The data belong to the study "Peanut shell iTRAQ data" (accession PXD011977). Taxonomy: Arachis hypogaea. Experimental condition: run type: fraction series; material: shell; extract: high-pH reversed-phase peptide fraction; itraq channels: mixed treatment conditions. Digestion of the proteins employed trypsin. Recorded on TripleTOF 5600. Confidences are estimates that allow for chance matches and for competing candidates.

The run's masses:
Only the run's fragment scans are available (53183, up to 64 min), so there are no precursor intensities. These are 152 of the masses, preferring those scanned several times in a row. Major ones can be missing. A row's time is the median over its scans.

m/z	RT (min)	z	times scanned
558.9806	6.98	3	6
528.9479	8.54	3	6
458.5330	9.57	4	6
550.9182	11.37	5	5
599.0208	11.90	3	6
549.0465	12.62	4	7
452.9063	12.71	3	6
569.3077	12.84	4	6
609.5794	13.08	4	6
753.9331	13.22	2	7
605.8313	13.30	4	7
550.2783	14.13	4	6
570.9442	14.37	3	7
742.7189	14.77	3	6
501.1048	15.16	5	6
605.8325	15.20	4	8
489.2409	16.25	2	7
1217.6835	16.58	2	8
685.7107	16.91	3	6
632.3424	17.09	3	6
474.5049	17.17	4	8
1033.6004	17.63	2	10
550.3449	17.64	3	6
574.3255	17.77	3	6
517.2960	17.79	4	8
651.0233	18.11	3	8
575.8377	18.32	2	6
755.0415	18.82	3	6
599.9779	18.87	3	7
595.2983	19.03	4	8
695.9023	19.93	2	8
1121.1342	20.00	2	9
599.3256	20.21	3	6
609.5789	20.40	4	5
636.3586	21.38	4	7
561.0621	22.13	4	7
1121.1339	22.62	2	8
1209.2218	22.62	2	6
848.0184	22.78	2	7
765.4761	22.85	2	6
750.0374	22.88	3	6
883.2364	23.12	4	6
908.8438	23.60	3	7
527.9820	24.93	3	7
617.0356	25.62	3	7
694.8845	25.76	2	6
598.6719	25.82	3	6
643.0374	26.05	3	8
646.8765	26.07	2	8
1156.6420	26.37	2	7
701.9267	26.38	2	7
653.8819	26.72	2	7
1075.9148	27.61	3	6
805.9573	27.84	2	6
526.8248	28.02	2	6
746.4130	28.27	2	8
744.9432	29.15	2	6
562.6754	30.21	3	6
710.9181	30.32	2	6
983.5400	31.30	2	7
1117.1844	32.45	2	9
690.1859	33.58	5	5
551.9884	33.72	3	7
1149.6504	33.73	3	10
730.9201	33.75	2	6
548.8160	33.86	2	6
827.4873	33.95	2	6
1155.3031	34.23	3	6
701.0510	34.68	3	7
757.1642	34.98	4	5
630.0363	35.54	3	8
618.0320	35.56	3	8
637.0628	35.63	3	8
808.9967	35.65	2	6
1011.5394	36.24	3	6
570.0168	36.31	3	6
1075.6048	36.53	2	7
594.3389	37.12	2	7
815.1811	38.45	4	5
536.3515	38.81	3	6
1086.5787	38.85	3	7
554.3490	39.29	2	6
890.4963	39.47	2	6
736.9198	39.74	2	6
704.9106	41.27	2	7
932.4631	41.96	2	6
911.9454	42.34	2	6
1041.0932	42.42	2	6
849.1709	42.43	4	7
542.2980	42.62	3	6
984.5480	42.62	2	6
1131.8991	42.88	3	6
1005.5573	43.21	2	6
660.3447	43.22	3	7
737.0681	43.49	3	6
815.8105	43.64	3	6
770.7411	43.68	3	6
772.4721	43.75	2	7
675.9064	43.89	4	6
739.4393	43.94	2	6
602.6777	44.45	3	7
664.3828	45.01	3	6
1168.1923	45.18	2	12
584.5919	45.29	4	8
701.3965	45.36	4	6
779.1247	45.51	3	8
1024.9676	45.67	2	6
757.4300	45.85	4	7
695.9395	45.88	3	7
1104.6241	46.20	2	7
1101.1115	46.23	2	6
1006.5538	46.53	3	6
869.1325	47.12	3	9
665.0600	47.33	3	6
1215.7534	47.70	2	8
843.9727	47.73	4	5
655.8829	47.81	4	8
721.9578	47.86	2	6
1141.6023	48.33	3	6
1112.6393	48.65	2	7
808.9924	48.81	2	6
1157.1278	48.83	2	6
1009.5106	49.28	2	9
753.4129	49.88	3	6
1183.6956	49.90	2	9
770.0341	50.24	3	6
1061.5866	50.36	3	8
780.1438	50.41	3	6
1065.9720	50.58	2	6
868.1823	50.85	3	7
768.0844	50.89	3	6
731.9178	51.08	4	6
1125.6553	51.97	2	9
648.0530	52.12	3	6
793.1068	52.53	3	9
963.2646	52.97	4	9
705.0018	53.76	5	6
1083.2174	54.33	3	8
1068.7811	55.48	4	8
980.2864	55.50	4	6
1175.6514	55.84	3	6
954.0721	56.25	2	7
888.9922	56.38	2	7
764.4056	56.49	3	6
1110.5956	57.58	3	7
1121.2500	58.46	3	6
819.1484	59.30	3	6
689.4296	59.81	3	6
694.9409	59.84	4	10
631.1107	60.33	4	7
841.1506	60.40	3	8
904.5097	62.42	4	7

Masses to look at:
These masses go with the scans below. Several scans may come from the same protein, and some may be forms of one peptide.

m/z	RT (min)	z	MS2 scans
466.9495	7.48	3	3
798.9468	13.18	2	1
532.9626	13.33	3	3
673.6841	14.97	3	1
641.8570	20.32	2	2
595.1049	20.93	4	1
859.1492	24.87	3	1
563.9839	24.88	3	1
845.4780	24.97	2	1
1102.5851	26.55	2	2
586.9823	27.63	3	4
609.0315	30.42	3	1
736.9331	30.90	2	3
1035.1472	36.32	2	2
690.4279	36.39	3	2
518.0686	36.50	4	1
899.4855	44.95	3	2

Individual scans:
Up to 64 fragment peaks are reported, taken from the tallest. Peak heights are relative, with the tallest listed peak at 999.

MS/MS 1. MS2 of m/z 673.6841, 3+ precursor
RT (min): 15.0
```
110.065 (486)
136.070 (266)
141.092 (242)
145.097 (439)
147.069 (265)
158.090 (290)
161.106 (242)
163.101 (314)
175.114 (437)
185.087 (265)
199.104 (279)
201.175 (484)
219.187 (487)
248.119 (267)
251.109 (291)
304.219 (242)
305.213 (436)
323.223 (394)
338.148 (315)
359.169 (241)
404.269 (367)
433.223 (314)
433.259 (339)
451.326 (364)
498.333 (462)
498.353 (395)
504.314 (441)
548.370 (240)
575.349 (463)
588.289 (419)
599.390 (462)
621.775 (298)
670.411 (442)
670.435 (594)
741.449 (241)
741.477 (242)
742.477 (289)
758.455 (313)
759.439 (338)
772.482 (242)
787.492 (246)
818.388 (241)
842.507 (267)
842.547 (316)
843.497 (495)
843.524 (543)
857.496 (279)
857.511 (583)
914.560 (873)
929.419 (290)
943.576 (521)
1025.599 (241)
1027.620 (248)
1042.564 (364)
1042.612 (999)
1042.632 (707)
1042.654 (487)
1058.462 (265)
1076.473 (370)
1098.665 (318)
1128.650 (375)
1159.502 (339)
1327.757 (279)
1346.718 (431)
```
Match: (+42.01)-AHSIHEETETTAATPLLR
Confidence in the match: 0.99
Competing matches: none
Identified fragments: y1-NH3 = 158.090, b2 = 251.109, b3 = 338.148, b6 2+ = 359.169, b4-H2O = 433.223, y4 = 498.333, b5 = 588.289, y5 = 599.390, y6 = 670.435, y7 = 741.449, y8 = 842.507, b8-H2O = 929.419, y9 = 943.576, b9-H2O = 1058.462, b9 = 1076.473, b10-H2O = 1159.502

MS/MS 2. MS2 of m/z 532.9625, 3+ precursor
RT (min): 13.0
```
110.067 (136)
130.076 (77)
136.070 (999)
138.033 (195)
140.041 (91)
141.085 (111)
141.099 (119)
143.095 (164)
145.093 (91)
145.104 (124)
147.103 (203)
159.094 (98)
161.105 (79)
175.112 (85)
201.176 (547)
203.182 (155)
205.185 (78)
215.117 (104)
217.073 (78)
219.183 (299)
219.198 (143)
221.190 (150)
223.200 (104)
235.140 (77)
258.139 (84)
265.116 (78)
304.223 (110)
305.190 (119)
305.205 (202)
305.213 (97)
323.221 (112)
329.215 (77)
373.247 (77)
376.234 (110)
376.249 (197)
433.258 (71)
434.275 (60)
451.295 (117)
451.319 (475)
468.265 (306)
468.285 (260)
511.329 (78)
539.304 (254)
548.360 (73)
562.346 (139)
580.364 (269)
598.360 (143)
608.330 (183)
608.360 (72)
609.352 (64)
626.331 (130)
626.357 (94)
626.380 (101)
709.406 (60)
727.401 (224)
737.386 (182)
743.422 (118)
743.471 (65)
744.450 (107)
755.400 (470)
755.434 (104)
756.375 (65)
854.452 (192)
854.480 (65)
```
Match: (+304.21)-YASEVYEK(+304.21)
Confidence in the match: 0.99
Competing matches: none
Identified fragments: cleaved tag = 305.213, y1 = 451.319, b1 = 468.285, b2 = 539.304, y2-H2O = 562.346, y2 = 580.364, a3 = 598.360, b3-H2O = 608.330, b3 = 626.357, a4 = 727.401, b4-H2O = 737.386, y3 = 743.422, b4 = 755.400, b5 = 854.452

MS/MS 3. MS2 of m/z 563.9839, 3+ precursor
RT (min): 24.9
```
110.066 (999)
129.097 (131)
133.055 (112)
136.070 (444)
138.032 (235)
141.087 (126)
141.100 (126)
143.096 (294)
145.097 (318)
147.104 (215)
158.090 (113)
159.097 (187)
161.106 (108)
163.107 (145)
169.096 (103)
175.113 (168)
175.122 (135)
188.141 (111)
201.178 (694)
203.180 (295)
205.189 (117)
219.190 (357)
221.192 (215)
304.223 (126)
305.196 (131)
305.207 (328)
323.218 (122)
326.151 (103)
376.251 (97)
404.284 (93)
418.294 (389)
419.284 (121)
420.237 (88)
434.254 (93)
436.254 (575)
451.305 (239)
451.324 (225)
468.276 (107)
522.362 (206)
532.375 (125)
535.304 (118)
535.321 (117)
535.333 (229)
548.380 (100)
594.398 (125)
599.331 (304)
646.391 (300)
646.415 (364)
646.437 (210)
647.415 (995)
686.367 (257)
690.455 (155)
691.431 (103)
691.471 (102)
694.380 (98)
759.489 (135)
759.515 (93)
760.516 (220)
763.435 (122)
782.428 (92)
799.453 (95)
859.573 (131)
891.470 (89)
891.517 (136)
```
Match: (+304.21)-MVLDQLSPNNVR
Confidence in the match: 0.90
Competing matches: none
Identified fragments: y1-NH3 = 158.090, y1 = 175.122, b1 = 436.254, b2 = 535.321, y5 = 599.331, y6 = 686.367, b4 = 763.435, y7-NH3 = 782.428, y7 = 799.453, b5 = 891.517

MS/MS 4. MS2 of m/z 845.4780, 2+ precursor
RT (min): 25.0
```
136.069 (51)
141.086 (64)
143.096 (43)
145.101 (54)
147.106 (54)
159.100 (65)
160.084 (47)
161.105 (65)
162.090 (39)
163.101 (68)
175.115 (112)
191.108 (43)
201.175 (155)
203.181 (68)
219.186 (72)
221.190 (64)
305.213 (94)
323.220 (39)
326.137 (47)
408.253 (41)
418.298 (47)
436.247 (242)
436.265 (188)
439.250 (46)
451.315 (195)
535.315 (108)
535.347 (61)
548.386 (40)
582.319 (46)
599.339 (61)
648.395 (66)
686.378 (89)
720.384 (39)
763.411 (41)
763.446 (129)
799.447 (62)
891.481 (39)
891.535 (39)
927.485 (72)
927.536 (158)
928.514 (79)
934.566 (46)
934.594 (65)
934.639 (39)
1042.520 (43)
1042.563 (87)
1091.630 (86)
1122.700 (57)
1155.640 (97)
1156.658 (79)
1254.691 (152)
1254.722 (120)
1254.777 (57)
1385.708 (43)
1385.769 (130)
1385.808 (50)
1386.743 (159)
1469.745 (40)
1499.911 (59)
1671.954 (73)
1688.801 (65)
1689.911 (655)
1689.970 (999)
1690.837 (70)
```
The same neutral mass as scan 3, in a different charge state and at about the same time. Recurring here: scan 3's b1, b2, b4 and y7.
Match: (+304.21)-MVLDQLSPNNVR
Confidence in the match: 0.90
Competing matches: none
Identified fragments: y1 = 175.115, a1 = 408.253, b1 = 436.247, b2 = 535.315, b3 = 648.395, b4 = 763.446, y7 = 799.447, b5 = 891.481, y8 = 927.485, y9 = 1042.520, y11 = 1254.691, precursor = 1689.911

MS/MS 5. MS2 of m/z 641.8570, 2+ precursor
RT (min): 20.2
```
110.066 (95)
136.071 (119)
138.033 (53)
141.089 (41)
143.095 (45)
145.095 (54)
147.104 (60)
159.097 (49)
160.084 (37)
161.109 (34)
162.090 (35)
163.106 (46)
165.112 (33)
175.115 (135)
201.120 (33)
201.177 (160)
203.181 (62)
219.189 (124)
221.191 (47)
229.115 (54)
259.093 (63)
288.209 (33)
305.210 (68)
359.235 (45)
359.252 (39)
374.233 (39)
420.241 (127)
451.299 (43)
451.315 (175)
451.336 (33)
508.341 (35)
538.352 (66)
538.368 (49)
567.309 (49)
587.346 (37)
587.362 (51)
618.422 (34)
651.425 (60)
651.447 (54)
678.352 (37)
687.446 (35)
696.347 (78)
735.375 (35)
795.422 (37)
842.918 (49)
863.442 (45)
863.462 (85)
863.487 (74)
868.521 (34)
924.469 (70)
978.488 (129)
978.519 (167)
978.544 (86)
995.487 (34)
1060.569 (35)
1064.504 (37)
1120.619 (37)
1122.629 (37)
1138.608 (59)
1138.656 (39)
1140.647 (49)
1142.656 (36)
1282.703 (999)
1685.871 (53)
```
Match: (+304.21)-DFEVEALR
Confidence in the match: 0.90
Competing matches: none
Identified fragments: cleaved tag = 305.210, y3 = 359.235, b1 = 420.241, b2 = 567.309, y5 = 587.346, b3-H2O = 678.352, b3 = 696.347, b4 = 795.422, y7 = 863.462, b5 = 924.469, b6 = 995.487, precursor = 1282.703

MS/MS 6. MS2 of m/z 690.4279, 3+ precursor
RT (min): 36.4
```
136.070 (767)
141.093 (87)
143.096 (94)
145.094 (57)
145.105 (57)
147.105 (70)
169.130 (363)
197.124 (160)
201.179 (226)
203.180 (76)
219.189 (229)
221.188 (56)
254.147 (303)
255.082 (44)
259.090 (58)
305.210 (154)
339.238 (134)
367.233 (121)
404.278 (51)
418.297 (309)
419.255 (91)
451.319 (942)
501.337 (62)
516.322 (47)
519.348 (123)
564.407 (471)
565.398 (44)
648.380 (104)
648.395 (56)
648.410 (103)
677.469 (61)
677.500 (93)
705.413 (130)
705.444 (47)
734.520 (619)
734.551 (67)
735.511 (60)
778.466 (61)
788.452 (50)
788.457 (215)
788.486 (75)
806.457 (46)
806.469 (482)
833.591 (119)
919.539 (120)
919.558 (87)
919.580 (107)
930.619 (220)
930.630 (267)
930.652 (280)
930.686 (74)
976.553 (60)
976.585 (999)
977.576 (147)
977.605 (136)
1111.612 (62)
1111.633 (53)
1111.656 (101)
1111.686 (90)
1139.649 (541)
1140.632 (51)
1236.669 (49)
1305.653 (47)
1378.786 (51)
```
Match: (+304.21)-LTEGTLGYPVGLIK(+304.21)
Confidence in the match: 0.99
Competing matches: none
Identified fragments: cleaved tag = 305.210, PVGL internal = 367.233, b1 = 418.297, y1 = 451.319, b2-H2O = 501.337, b2 = 519.348, y2 = 564.407, b3 = 648.380, b4 = 705.413, y4 = 734.520, a5 = 778.466, b5-H2O = 788.452, b5 = 806.457, y5 = 833.591, b6 = 919.539, y6 = 930.630, b7 = 976.553, b9 = 1236.669

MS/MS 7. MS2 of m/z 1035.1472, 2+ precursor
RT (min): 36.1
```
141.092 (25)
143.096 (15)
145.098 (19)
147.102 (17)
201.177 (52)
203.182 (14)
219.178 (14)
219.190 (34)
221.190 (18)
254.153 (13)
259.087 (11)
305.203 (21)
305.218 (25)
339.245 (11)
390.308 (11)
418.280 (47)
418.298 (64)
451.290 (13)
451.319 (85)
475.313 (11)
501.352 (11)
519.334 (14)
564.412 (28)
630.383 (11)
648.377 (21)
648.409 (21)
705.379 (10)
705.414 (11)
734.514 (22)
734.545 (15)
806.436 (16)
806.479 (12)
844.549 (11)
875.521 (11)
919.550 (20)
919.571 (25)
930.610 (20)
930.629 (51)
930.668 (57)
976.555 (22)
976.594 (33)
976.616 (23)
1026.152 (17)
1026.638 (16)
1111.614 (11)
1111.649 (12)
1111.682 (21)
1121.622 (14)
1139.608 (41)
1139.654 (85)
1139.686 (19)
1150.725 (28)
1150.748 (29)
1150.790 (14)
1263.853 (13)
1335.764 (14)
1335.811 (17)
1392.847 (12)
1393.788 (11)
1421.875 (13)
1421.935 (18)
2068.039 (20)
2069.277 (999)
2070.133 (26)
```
Same neutral mass as scan 6, at another charge and at about the same time. Recurring here: scan 6's b3, b4, b6, b7, y1, y2, y4 and y6.
Match: (+304.21)-LTEGTLGYPVGLIK(+304.21)
Confidence in the match: 0.99
Competing matches: none
Identified fragments: a1 = 390.308, b1 = 418.298, y1 = 451.319, b2 = 519.334, y2 = 564.412, b3-H2O = 630.383, b3 = 648.377, b4 = 705.414, y4 = 734.514, b6 = 919.550, y6 = 930.629, b7 = 976.555, b8-H2O = 1121.622, b8 = 1139.608, y8 = 1150.725, b10 = 1335.764, y11 = 1421.875

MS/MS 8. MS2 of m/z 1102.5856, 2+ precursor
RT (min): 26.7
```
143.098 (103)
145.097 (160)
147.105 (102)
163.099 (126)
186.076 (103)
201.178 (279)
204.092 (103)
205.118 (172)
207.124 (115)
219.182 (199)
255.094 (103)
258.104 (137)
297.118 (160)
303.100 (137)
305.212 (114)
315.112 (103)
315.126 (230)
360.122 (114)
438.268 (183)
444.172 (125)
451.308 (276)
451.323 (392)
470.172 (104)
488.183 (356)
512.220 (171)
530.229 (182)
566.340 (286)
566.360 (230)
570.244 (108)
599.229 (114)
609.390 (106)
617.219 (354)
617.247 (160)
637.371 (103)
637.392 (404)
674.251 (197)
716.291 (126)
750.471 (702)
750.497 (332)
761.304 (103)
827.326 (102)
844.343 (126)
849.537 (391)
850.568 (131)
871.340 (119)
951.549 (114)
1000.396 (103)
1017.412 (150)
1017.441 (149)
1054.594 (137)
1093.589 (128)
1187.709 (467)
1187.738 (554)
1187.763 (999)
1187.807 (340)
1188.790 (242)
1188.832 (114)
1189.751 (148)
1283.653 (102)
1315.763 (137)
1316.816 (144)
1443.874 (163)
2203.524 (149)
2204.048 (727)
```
Match: (+42.01)-MEGQEGSQQPQLVLADK(+304.21)
Confidence in the match: 0.99
Competing matches: none
Identified fragments: b2 = 303.100, cleaved tag = 305.212, b3 = 360.122, EGQE internal = 444.172, y1 = 451.323, b4-H2O = 470.172, b4 = 488.183, y2 = 566.340, b5 = 617.219, y3 = 637.392, b6 = 674.251, y4 = 750.471, y5 = 849.537, b8-H2O = 871.340, b9 = 1017.412, y8 = 1187.738, y9 = 1315.763, y10 = 1443.874

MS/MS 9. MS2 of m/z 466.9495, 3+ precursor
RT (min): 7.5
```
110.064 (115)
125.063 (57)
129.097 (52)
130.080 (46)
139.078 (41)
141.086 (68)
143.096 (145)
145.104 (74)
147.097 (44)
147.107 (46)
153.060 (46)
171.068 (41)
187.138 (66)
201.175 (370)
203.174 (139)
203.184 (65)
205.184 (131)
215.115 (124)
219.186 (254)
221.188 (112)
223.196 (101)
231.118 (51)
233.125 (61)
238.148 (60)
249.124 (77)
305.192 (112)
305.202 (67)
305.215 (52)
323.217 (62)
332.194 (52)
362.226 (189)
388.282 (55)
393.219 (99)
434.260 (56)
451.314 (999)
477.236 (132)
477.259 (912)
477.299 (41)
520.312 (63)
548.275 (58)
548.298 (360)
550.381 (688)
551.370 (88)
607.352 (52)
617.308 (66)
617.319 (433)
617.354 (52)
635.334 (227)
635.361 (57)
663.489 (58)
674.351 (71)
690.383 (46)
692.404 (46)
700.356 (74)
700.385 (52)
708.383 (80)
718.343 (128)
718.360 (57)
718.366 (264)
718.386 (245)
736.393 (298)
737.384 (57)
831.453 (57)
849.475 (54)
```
Match: (+304.21)-GDASTIVK(+304.21)
Confidence in the match: 0.98
Competing matches: none
Identified fragments: cleaved tag = 305.215, y1 = 451.314, b2 = 477.259, a3 = 520.312, b3 = 548.298, y2 = 550.381, b4-H2O = 617.319, b4 = 635.334, a5 = 708.383, b5-H2O = 718.366, b5 = 736.393, b6-H2O = 831.453, b6 = 849.475

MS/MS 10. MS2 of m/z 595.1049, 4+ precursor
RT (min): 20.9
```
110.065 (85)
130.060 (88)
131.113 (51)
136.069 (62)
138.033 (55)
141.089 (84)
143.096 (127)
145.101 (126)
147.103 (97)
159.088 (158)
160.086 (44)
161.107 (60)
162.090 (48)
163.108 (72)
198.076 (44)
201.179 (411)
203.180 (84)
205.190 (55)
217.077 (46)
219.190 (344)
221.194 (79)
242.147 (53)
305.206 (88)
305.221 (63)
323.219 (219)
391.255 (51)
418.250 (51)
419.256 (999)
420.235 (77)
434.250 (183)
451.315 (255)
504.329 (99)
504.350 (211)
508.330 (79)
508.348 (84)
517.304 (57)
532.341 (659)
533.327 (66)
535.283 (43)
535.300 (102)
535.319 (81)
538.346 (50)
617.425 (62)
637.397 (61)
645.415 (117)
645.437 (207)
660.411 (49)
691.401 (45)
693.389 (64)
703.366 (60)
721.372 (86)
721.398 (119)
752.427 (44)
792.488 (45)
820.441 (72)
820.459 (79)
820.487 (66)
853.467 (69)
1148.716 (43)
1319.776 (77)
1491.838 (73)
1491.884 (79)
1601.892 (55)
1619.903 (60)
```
Match: (+304.21)-DISAEEREK(+304.21)M(+15.99)IK(+304.21)
Confidence in the match: 0.20
Competing matches: (+304.21)-NLIPHSVAYSLIIHARIR (0.15)
Identified fragments for the first candidate: b1 = 420.235, y1 = 451.315, b2 = 533.327, b4 = 691.401, b5 = 820.441

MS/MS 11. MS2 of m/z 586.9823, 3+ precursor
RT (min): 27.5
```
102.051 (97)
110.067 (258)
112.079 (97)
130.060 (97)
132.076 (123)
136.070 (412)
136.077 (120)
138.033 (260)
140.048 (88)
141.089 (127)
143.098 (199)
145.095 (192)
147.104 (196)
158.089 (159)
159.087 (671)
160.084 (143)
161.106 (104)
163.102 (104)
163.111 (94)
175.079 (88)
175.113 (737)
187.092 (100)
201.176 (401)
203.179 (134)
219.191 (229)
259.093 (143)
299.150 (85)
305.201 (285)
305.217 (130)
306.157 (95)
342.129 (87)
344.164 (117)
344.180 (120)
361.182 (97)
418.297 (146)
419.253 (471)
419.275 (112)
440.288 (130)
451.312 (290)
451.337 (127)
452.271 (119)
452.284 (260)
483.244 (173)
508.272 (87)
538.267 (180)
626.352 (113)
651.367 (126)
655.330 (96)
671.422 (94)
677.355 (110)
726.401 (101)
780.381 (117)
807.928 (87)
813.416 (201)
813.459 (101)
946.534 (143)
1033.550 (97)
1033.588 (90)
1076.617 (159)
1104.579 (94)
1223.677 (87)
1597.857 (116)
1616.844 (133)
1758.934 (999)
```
Match: (+304.21)-NLREESAFFWR
Confidence in the match: 0.90
Competing matches: none
Identified fragments: y1-NH3 = 158.089, y2-NH3 = 344.164, b1 = 419.253, y3 = 508.272, y4 = 655.330, b3-NH3 = 671.422, y6 = 813.416, b5 = 946.534, b6 = 1033.550, b7 = 1104.579

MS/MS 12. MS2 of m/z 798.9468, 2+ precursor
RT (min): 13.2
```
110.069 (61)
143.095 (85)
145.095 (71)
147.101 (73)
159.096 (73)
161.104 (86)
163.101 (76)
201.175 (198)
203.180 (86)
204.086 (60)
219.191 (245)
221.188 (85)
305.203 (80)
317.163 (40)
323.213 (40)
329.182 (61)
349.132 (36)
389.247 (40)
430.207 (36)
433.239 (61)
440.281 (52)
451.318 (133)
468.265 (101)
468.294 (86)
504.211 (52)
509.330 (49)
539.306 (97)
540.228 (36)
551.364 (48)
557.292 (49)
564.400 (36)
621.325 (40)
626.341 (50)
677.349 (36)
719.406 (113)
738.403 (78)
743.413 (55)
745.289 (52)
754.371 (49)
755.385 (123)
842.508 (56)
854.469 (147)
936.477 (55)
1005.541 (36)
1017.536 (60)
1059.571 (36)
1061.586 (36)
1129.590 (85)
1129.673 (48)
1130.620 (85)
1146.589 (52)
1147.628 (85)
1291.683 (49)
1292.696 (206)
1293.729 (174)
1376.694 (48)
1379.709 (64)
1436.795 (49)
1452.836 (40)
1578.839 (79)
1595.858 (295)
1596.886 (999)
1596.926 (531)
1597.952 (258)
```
Same neutral mass as scan 2, at another charge and at about the same time. The peaks in common include scan 2's b2, b4, b5, y1 and y3.
Match: (+304.21)-YASEVYEK(+304.21)
Confidence in the match: 0.90
Competing matches: none
Identified fragments: a1 = 440.281, y1 = 451.318, b2 = 539.306, b3 = 626.341, y3 = 743.413, b4 = 755.385, y4 = 842.508, b5 = 854.469, b6 = 1017.536, y7 = 1129.590

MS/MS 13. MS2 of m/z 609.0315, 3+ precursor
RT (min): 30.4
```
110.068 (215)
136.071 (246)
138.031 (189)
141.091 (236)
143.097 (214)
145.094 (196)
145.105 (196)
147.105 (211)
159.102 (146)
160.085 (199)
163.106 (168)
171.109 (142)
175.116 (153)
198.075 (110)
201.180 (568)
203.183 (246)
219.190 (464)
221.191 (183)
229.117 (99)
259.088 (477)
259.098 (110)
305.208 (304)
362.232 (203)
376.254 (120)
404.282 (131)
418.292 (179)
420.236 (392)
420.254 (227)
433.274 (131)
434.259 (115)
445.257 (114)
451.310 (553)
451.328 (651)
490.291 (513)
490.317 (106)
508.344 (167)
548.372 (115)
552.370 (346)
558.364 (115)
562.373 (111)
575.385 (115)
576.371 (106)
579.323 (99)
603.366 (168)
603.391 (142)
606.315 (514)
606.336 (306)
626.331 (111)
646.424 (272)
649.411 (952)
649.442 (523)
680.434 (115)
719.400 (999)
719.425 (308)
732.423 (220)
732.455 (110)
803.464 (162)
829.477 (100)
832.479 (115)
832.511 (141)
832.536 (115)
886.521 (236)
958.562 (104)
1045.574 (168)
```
Match: (+304.21)-DWLIGSSLPTK(+304.21)
Confidence in the match: 0.99
Competing matches: none
Identified fragments: cleaved tag = 305.208, b1 = 420.236, y1 = 451.310, y2 = 552.370, b2 = 606.315, y3 = 649.411, b3 = 719.400, b4 = 832.479, y5-NH3 = 832.511, b7-H2O = 1045.574

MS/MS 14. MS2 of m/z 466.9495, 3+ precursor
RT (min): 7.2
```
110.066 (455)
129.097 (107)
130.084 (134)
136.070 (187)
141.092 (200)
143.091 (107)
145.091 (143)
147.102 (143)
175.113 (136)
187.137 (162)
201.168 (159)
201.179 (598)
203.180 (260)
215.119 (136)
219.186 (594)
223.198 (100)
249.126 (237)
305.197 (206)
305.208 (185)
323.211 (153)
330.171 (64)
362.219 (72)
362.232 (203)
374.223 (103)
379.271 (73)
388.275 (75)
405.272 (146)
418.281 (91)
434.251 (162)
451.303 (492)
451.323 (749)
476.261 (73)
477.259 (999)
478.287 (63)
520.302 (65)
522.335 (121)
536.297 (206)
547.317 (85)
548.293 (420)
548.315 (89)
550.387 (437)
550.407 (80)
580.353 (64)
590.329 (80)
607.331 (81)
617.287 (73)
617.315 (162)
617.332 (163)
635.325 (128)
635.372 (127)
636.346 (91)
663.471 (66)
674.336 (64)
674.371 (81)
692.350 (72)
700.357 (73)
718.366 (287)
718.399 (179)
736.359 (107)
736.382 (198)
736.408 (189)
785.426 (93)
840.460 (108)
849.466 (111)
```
Same precursor as scan 9 and at about the same time. The peaks in common include scan 9's b2, b3, b4, b5, b6, y1 and y2.
Match: (+304.21)-GDASTIVK(+304.21)
Confidence in the match: 0.99
Competing matches: none
Identified fragments: b1 = 362.232, y1 = 451.323, b2 = 477.259, a3 = 520.302, b3 = 548.293, y2 = 550.387, a4 = 607.331, b4-H2O = 617.315, b4 = 635.325, y3 = 663.471, b5-H2O = 718.366, b5 = 736.382, b6 = 849.466

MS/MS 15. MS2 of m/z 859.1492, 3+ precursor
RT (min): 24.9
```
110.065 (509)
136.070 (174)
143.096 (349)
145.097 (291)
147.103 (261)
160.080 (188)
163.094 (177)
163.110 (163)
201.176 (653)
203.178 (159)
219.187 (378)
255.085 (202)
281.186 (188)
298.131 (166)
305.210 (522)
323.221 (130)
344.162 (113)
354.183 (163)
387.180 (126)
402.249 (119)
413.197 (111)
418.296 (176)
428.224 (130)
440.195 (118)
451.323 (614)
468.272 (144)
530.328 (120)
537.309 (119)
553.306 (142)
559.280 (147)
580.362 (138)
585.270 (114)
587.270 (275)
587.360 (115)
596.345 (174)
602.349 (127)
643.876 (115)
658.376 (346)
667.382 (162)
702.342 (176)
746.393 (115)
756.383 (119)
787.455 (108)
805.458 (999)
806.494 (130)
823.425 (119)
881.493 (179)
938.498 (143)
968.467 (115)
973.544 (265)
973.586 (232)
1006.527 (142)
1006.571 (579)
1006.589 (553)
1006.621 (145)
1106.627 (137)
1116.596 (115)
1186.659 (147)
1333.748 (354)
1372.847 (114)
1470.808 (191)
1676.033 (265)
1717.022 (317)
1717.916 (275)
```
Match: (+304.21)-PGAGAFPAVNFHVPSQNEK(+304.21)
Confidence in the match: 0.90
Competing matches: none
Identified fragments: y1 = 451.323, b3 = 530.328, y7 2+ = 553.306, y2 = 580.362, b4 = 587.360, b5 = 658.376, b6-H2O = 787.455, b6 = 805.458, b8 = 973.544, y6 = 1006.571, b10 = 1186.659, b11 = 1333.748, b12 = 1470.808

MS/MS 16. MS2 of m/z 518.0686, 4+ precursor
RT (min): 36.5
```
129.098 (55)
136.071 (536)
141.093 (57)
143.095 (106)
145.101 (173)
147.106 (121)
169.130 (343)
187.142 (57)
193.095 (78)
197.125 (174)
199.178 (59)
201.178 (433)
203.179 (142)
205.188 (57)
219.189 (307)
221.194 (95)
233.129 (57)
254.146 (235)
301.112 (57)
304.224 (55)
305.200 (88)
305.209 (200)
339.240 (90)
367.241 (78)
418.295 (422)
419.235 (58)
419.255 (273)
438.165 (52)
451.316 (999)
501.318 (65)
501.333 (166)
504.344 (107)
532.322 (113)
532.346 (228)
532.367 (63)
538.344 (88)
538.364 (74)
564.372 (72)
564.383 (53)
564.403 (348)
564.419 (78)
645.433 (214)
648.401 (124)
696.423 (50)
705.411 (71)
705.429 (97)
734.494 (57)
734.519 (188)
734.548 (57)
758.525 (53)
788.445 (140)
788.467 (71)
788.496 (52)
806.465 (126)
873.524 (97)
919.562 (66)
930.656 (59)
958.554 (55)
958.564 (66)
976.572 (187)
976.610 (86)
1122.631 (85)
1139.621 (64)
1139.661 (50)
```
The same neutral mass as scan 6, in a different charge state and at about the same time. Shared peaks include scan 6's b1, b4, b5, b7, y1, y2 and y4.
Match: (+304.21)-LTEGTLGYPVGLIK(+304.21)
Confidence in the match: 0.99
Competing matches: none
Identified fragments: y3 2+ = 339.240, b1 = 418.295, y1 = 451.316, b2-H2O = 501.333, y2 = 564.403, b4 = 705.411, y4 = 734.519, b5-H2O = 788.445, b5 = 806.465, b7-H2O = 958.554, b7 = 976.572, b8 = 1139.621

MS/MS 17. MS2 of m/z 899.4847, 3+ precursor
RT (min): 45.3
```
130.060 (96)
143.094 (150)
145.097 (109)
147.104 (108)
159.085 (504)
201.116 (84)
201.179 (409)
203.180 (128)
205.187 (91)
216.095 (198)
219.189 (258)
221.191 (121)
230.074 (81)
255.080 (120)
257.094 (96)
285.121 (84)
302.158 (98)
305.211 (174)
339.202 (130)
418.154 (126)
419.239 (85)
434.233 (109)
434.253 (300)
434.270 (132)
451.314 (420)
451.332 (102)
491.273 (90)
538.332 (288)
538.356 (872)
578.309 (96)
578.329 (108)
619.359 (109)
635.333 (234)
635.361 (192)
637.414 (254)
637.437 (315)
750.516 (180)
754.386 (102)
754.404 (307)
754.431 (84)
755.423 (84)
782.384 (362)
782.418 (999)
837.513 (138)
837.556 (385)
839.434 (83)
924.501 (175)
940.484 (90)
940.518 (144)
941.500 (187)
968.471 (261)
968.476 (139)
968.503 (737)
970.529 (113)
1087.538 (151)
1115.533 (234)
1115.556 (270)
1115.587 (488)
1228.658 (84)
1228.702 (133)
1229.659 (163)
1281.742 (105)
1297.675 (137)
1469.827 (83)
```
Match: no peptide assigned

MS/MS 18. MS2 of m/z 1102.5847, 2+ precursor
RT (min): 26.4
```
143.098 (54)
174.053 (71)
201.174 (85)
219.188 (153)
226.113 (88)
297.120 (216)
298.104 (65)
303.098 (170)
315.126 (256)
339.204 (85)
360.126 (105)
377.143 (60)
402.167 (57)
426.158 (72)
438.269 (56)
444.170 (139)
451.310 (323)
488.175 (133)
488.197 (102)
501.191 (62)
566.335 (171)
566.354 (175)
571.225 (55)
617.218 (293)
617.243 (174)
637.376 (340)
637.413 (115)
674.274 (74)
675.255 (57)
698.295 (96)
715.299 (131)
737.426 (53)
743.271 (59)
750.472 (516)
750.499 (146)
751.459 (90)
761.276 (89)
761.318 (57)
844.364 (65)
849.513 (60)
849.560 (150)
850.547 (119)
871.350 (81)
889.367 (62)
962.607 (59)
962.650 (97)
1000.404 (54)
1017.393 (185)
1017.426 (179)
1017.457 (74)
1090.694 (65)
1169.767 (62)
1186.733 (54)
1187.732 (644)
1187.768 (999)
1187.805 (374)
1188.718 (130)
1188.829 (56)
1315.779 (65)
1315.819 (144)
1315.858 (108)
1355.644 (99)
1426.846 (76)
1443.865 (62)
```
The same precursor as scan 8 and at about the same time. Shared peaks include scan 8's b3, b4, b5, b9, y4, y8, y9 and y10.
Match: (+42.01)-MEGQEGSQQPQLVLADK(+304.21)
Confidence in the match: 0.99
Competing matches: none
Identified fragments: b2 = 303.098, PQL internal = 339.204, b3 = 360.126, PQLV internal = 438.269, EGQE internal = 444.170, y1 = 451.310, b4 = 488.175, y2 = 566.354, b5 = 617.218, y3 = 637.376, b7-H2O = 743.271, y4 = 750.472, b7 = 761.276, y6 = 962.607, b9 = 1017.393, y7 = 1090.694, y8 = 1187.732, y9 = 1315.779, y10-NH3 = 1426.846, y10 = 1443.865

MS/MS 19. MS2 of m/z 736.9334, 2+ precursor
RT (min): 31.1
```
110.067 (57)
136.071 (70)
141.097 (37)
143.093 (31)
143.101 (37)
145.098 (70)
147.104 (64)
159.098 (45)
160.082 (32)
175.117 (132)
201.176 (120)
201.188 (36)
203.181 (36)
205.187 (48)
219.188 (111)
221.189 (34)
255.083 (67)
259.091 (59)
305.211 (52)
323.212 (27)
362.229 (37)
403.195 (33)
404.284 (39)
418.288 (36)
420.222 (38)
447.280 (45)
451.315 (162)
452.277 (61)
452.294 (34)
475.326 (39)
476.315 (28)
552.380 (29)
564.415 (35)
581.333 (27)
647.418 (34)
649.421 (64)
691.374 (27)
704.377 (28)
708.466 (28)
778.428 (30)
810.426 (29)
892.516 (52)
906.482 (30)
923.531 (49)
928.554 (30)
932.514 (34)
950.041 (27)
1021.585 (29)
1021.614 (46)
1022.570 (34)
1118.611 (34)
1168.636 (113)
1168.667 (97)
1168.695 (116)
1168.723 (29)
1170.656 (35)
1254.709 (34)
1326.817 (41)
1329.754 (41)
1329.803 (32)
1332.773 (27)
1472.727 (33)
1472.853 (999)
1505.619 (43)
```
Match: (+304.21)-FEAGTLIYVR
Confidence in the match: 0.90
Competing matches: none
Identified fragments: y1 = 175.117, cleaved tag = 305.211, y3-NH3 = 420.222, b1 = 452.277, b2 = 581.333, b4-H2O = 691.374, b5 = 810.426, y8 = 892.516, b6 = 923.531, y9 = 1021.585

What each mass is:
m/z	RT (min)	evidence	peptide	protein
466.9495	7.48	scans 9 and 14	(+304.21)-GDASTIVK(+304.21)	Superoxide dismutase (A0A444X4W6)
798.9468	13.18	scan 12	(+304.21)-YASEVYEK(+304.21)	Superoxide dismutase (A0A444X4W6)
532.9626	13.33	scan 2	(+304.21)-YASEVYEK(+304.21)	Superoxide dismutase (A0A444X4W6)
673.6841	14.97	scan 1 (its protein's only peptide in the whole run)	(+42.01)-AHSIHEETETTAATPLLR	Molybdate transporter (A0A444XCQ8) (rests on one peptide)
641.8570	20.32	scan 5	(+304.21)-DFEVEALR	Insulin-degrading enzyme-like 1, peroxisomal (A0A444YHM6)
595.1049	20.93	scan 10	(+304.21)-DISAEEREK(+304.21)M(+15.99)IK(+304.21) (only a guess)	-
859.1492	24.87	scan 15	(+304.21)-PGAGAFPAVNFHVPSQNEK(+304.21)	Benzyl alcohol O-benzoyltransferase (A0A445BJY0)
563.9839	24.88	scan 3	(+304.21)-MVLDQLSPNNVR	Insulin-degrading enzyme-like 1, peroxisomal (A0A444YHM6)
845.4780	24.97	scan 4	(+304.21)-MVLDQLSPNNVR	Insulin-degrading enzyme-like 1, peroxisomal (A0A444YHM6)
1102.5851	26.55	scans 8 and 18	(+42.01)-MEGQEGSQQPQLVLADK(+304.21)	26S proteasome regulatory subunit RPN7 (A0A445ATF2)
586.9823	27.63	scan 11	(+304.21)-NLREESAFFWR	Insulin-degrading enzyme-like 1, peroxisomal (A0A444YHM6)
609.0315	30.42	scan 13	(+304.21)-DWLIGSSLPTK(+304.21)	Insulin-degrading enzyme-like 1, peroxisomal (A0A444YHM6)
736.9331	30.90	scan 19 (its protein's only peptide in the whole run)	(+304.21)-FEAGTLIYVR	Ribosomal RNA-processing protein 40 (A0A445EE50) (rests on one peptide)
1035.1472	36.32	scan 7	(+304.21)-LTEGTLGYPVGLIK(+304.21)	Benzyl alcohol O-benzoyltransferase (A0A445BJY0)
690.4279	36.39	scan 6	(+304.21)-LTEGTLGYPVGLIK(+304.21)	Benzyl alcohol O-benzoyltransferase (A0A445BJY0)
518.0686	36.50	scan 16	(+304.21)-LTEGTLGYPVGLIK(+304.21)	Benzyl alcohol O-benzoyltransferase (A0A445BJY0)
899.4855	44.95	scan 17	no label	-

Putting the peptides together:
- Scans 2, 9, 12 and 14: 2 peptides of Superoxide dismutase (Ahy_B10g104164, A0A444X4W6). These scans cover residues 87-94 and 241-248 of its 251 residues.
- Scans 3, 4, 5, 11 and 13: 4 peptides of Insulin-degrading enzyme-like 1, peroxisomal (Ahy_B06g080261, A0A444YHM6). These scans cover residues 405-415, 423-434, 860-870 and 883-890 of its 965 residues.
- Scans 6, 7, 15 and 16: 2 peptides of Benzyl alcohol O-benzoyltransferase (Ahy_A09g044343, A0A445BJY0). These scans cover residues 327-340 and 400-418 of its 451 residues.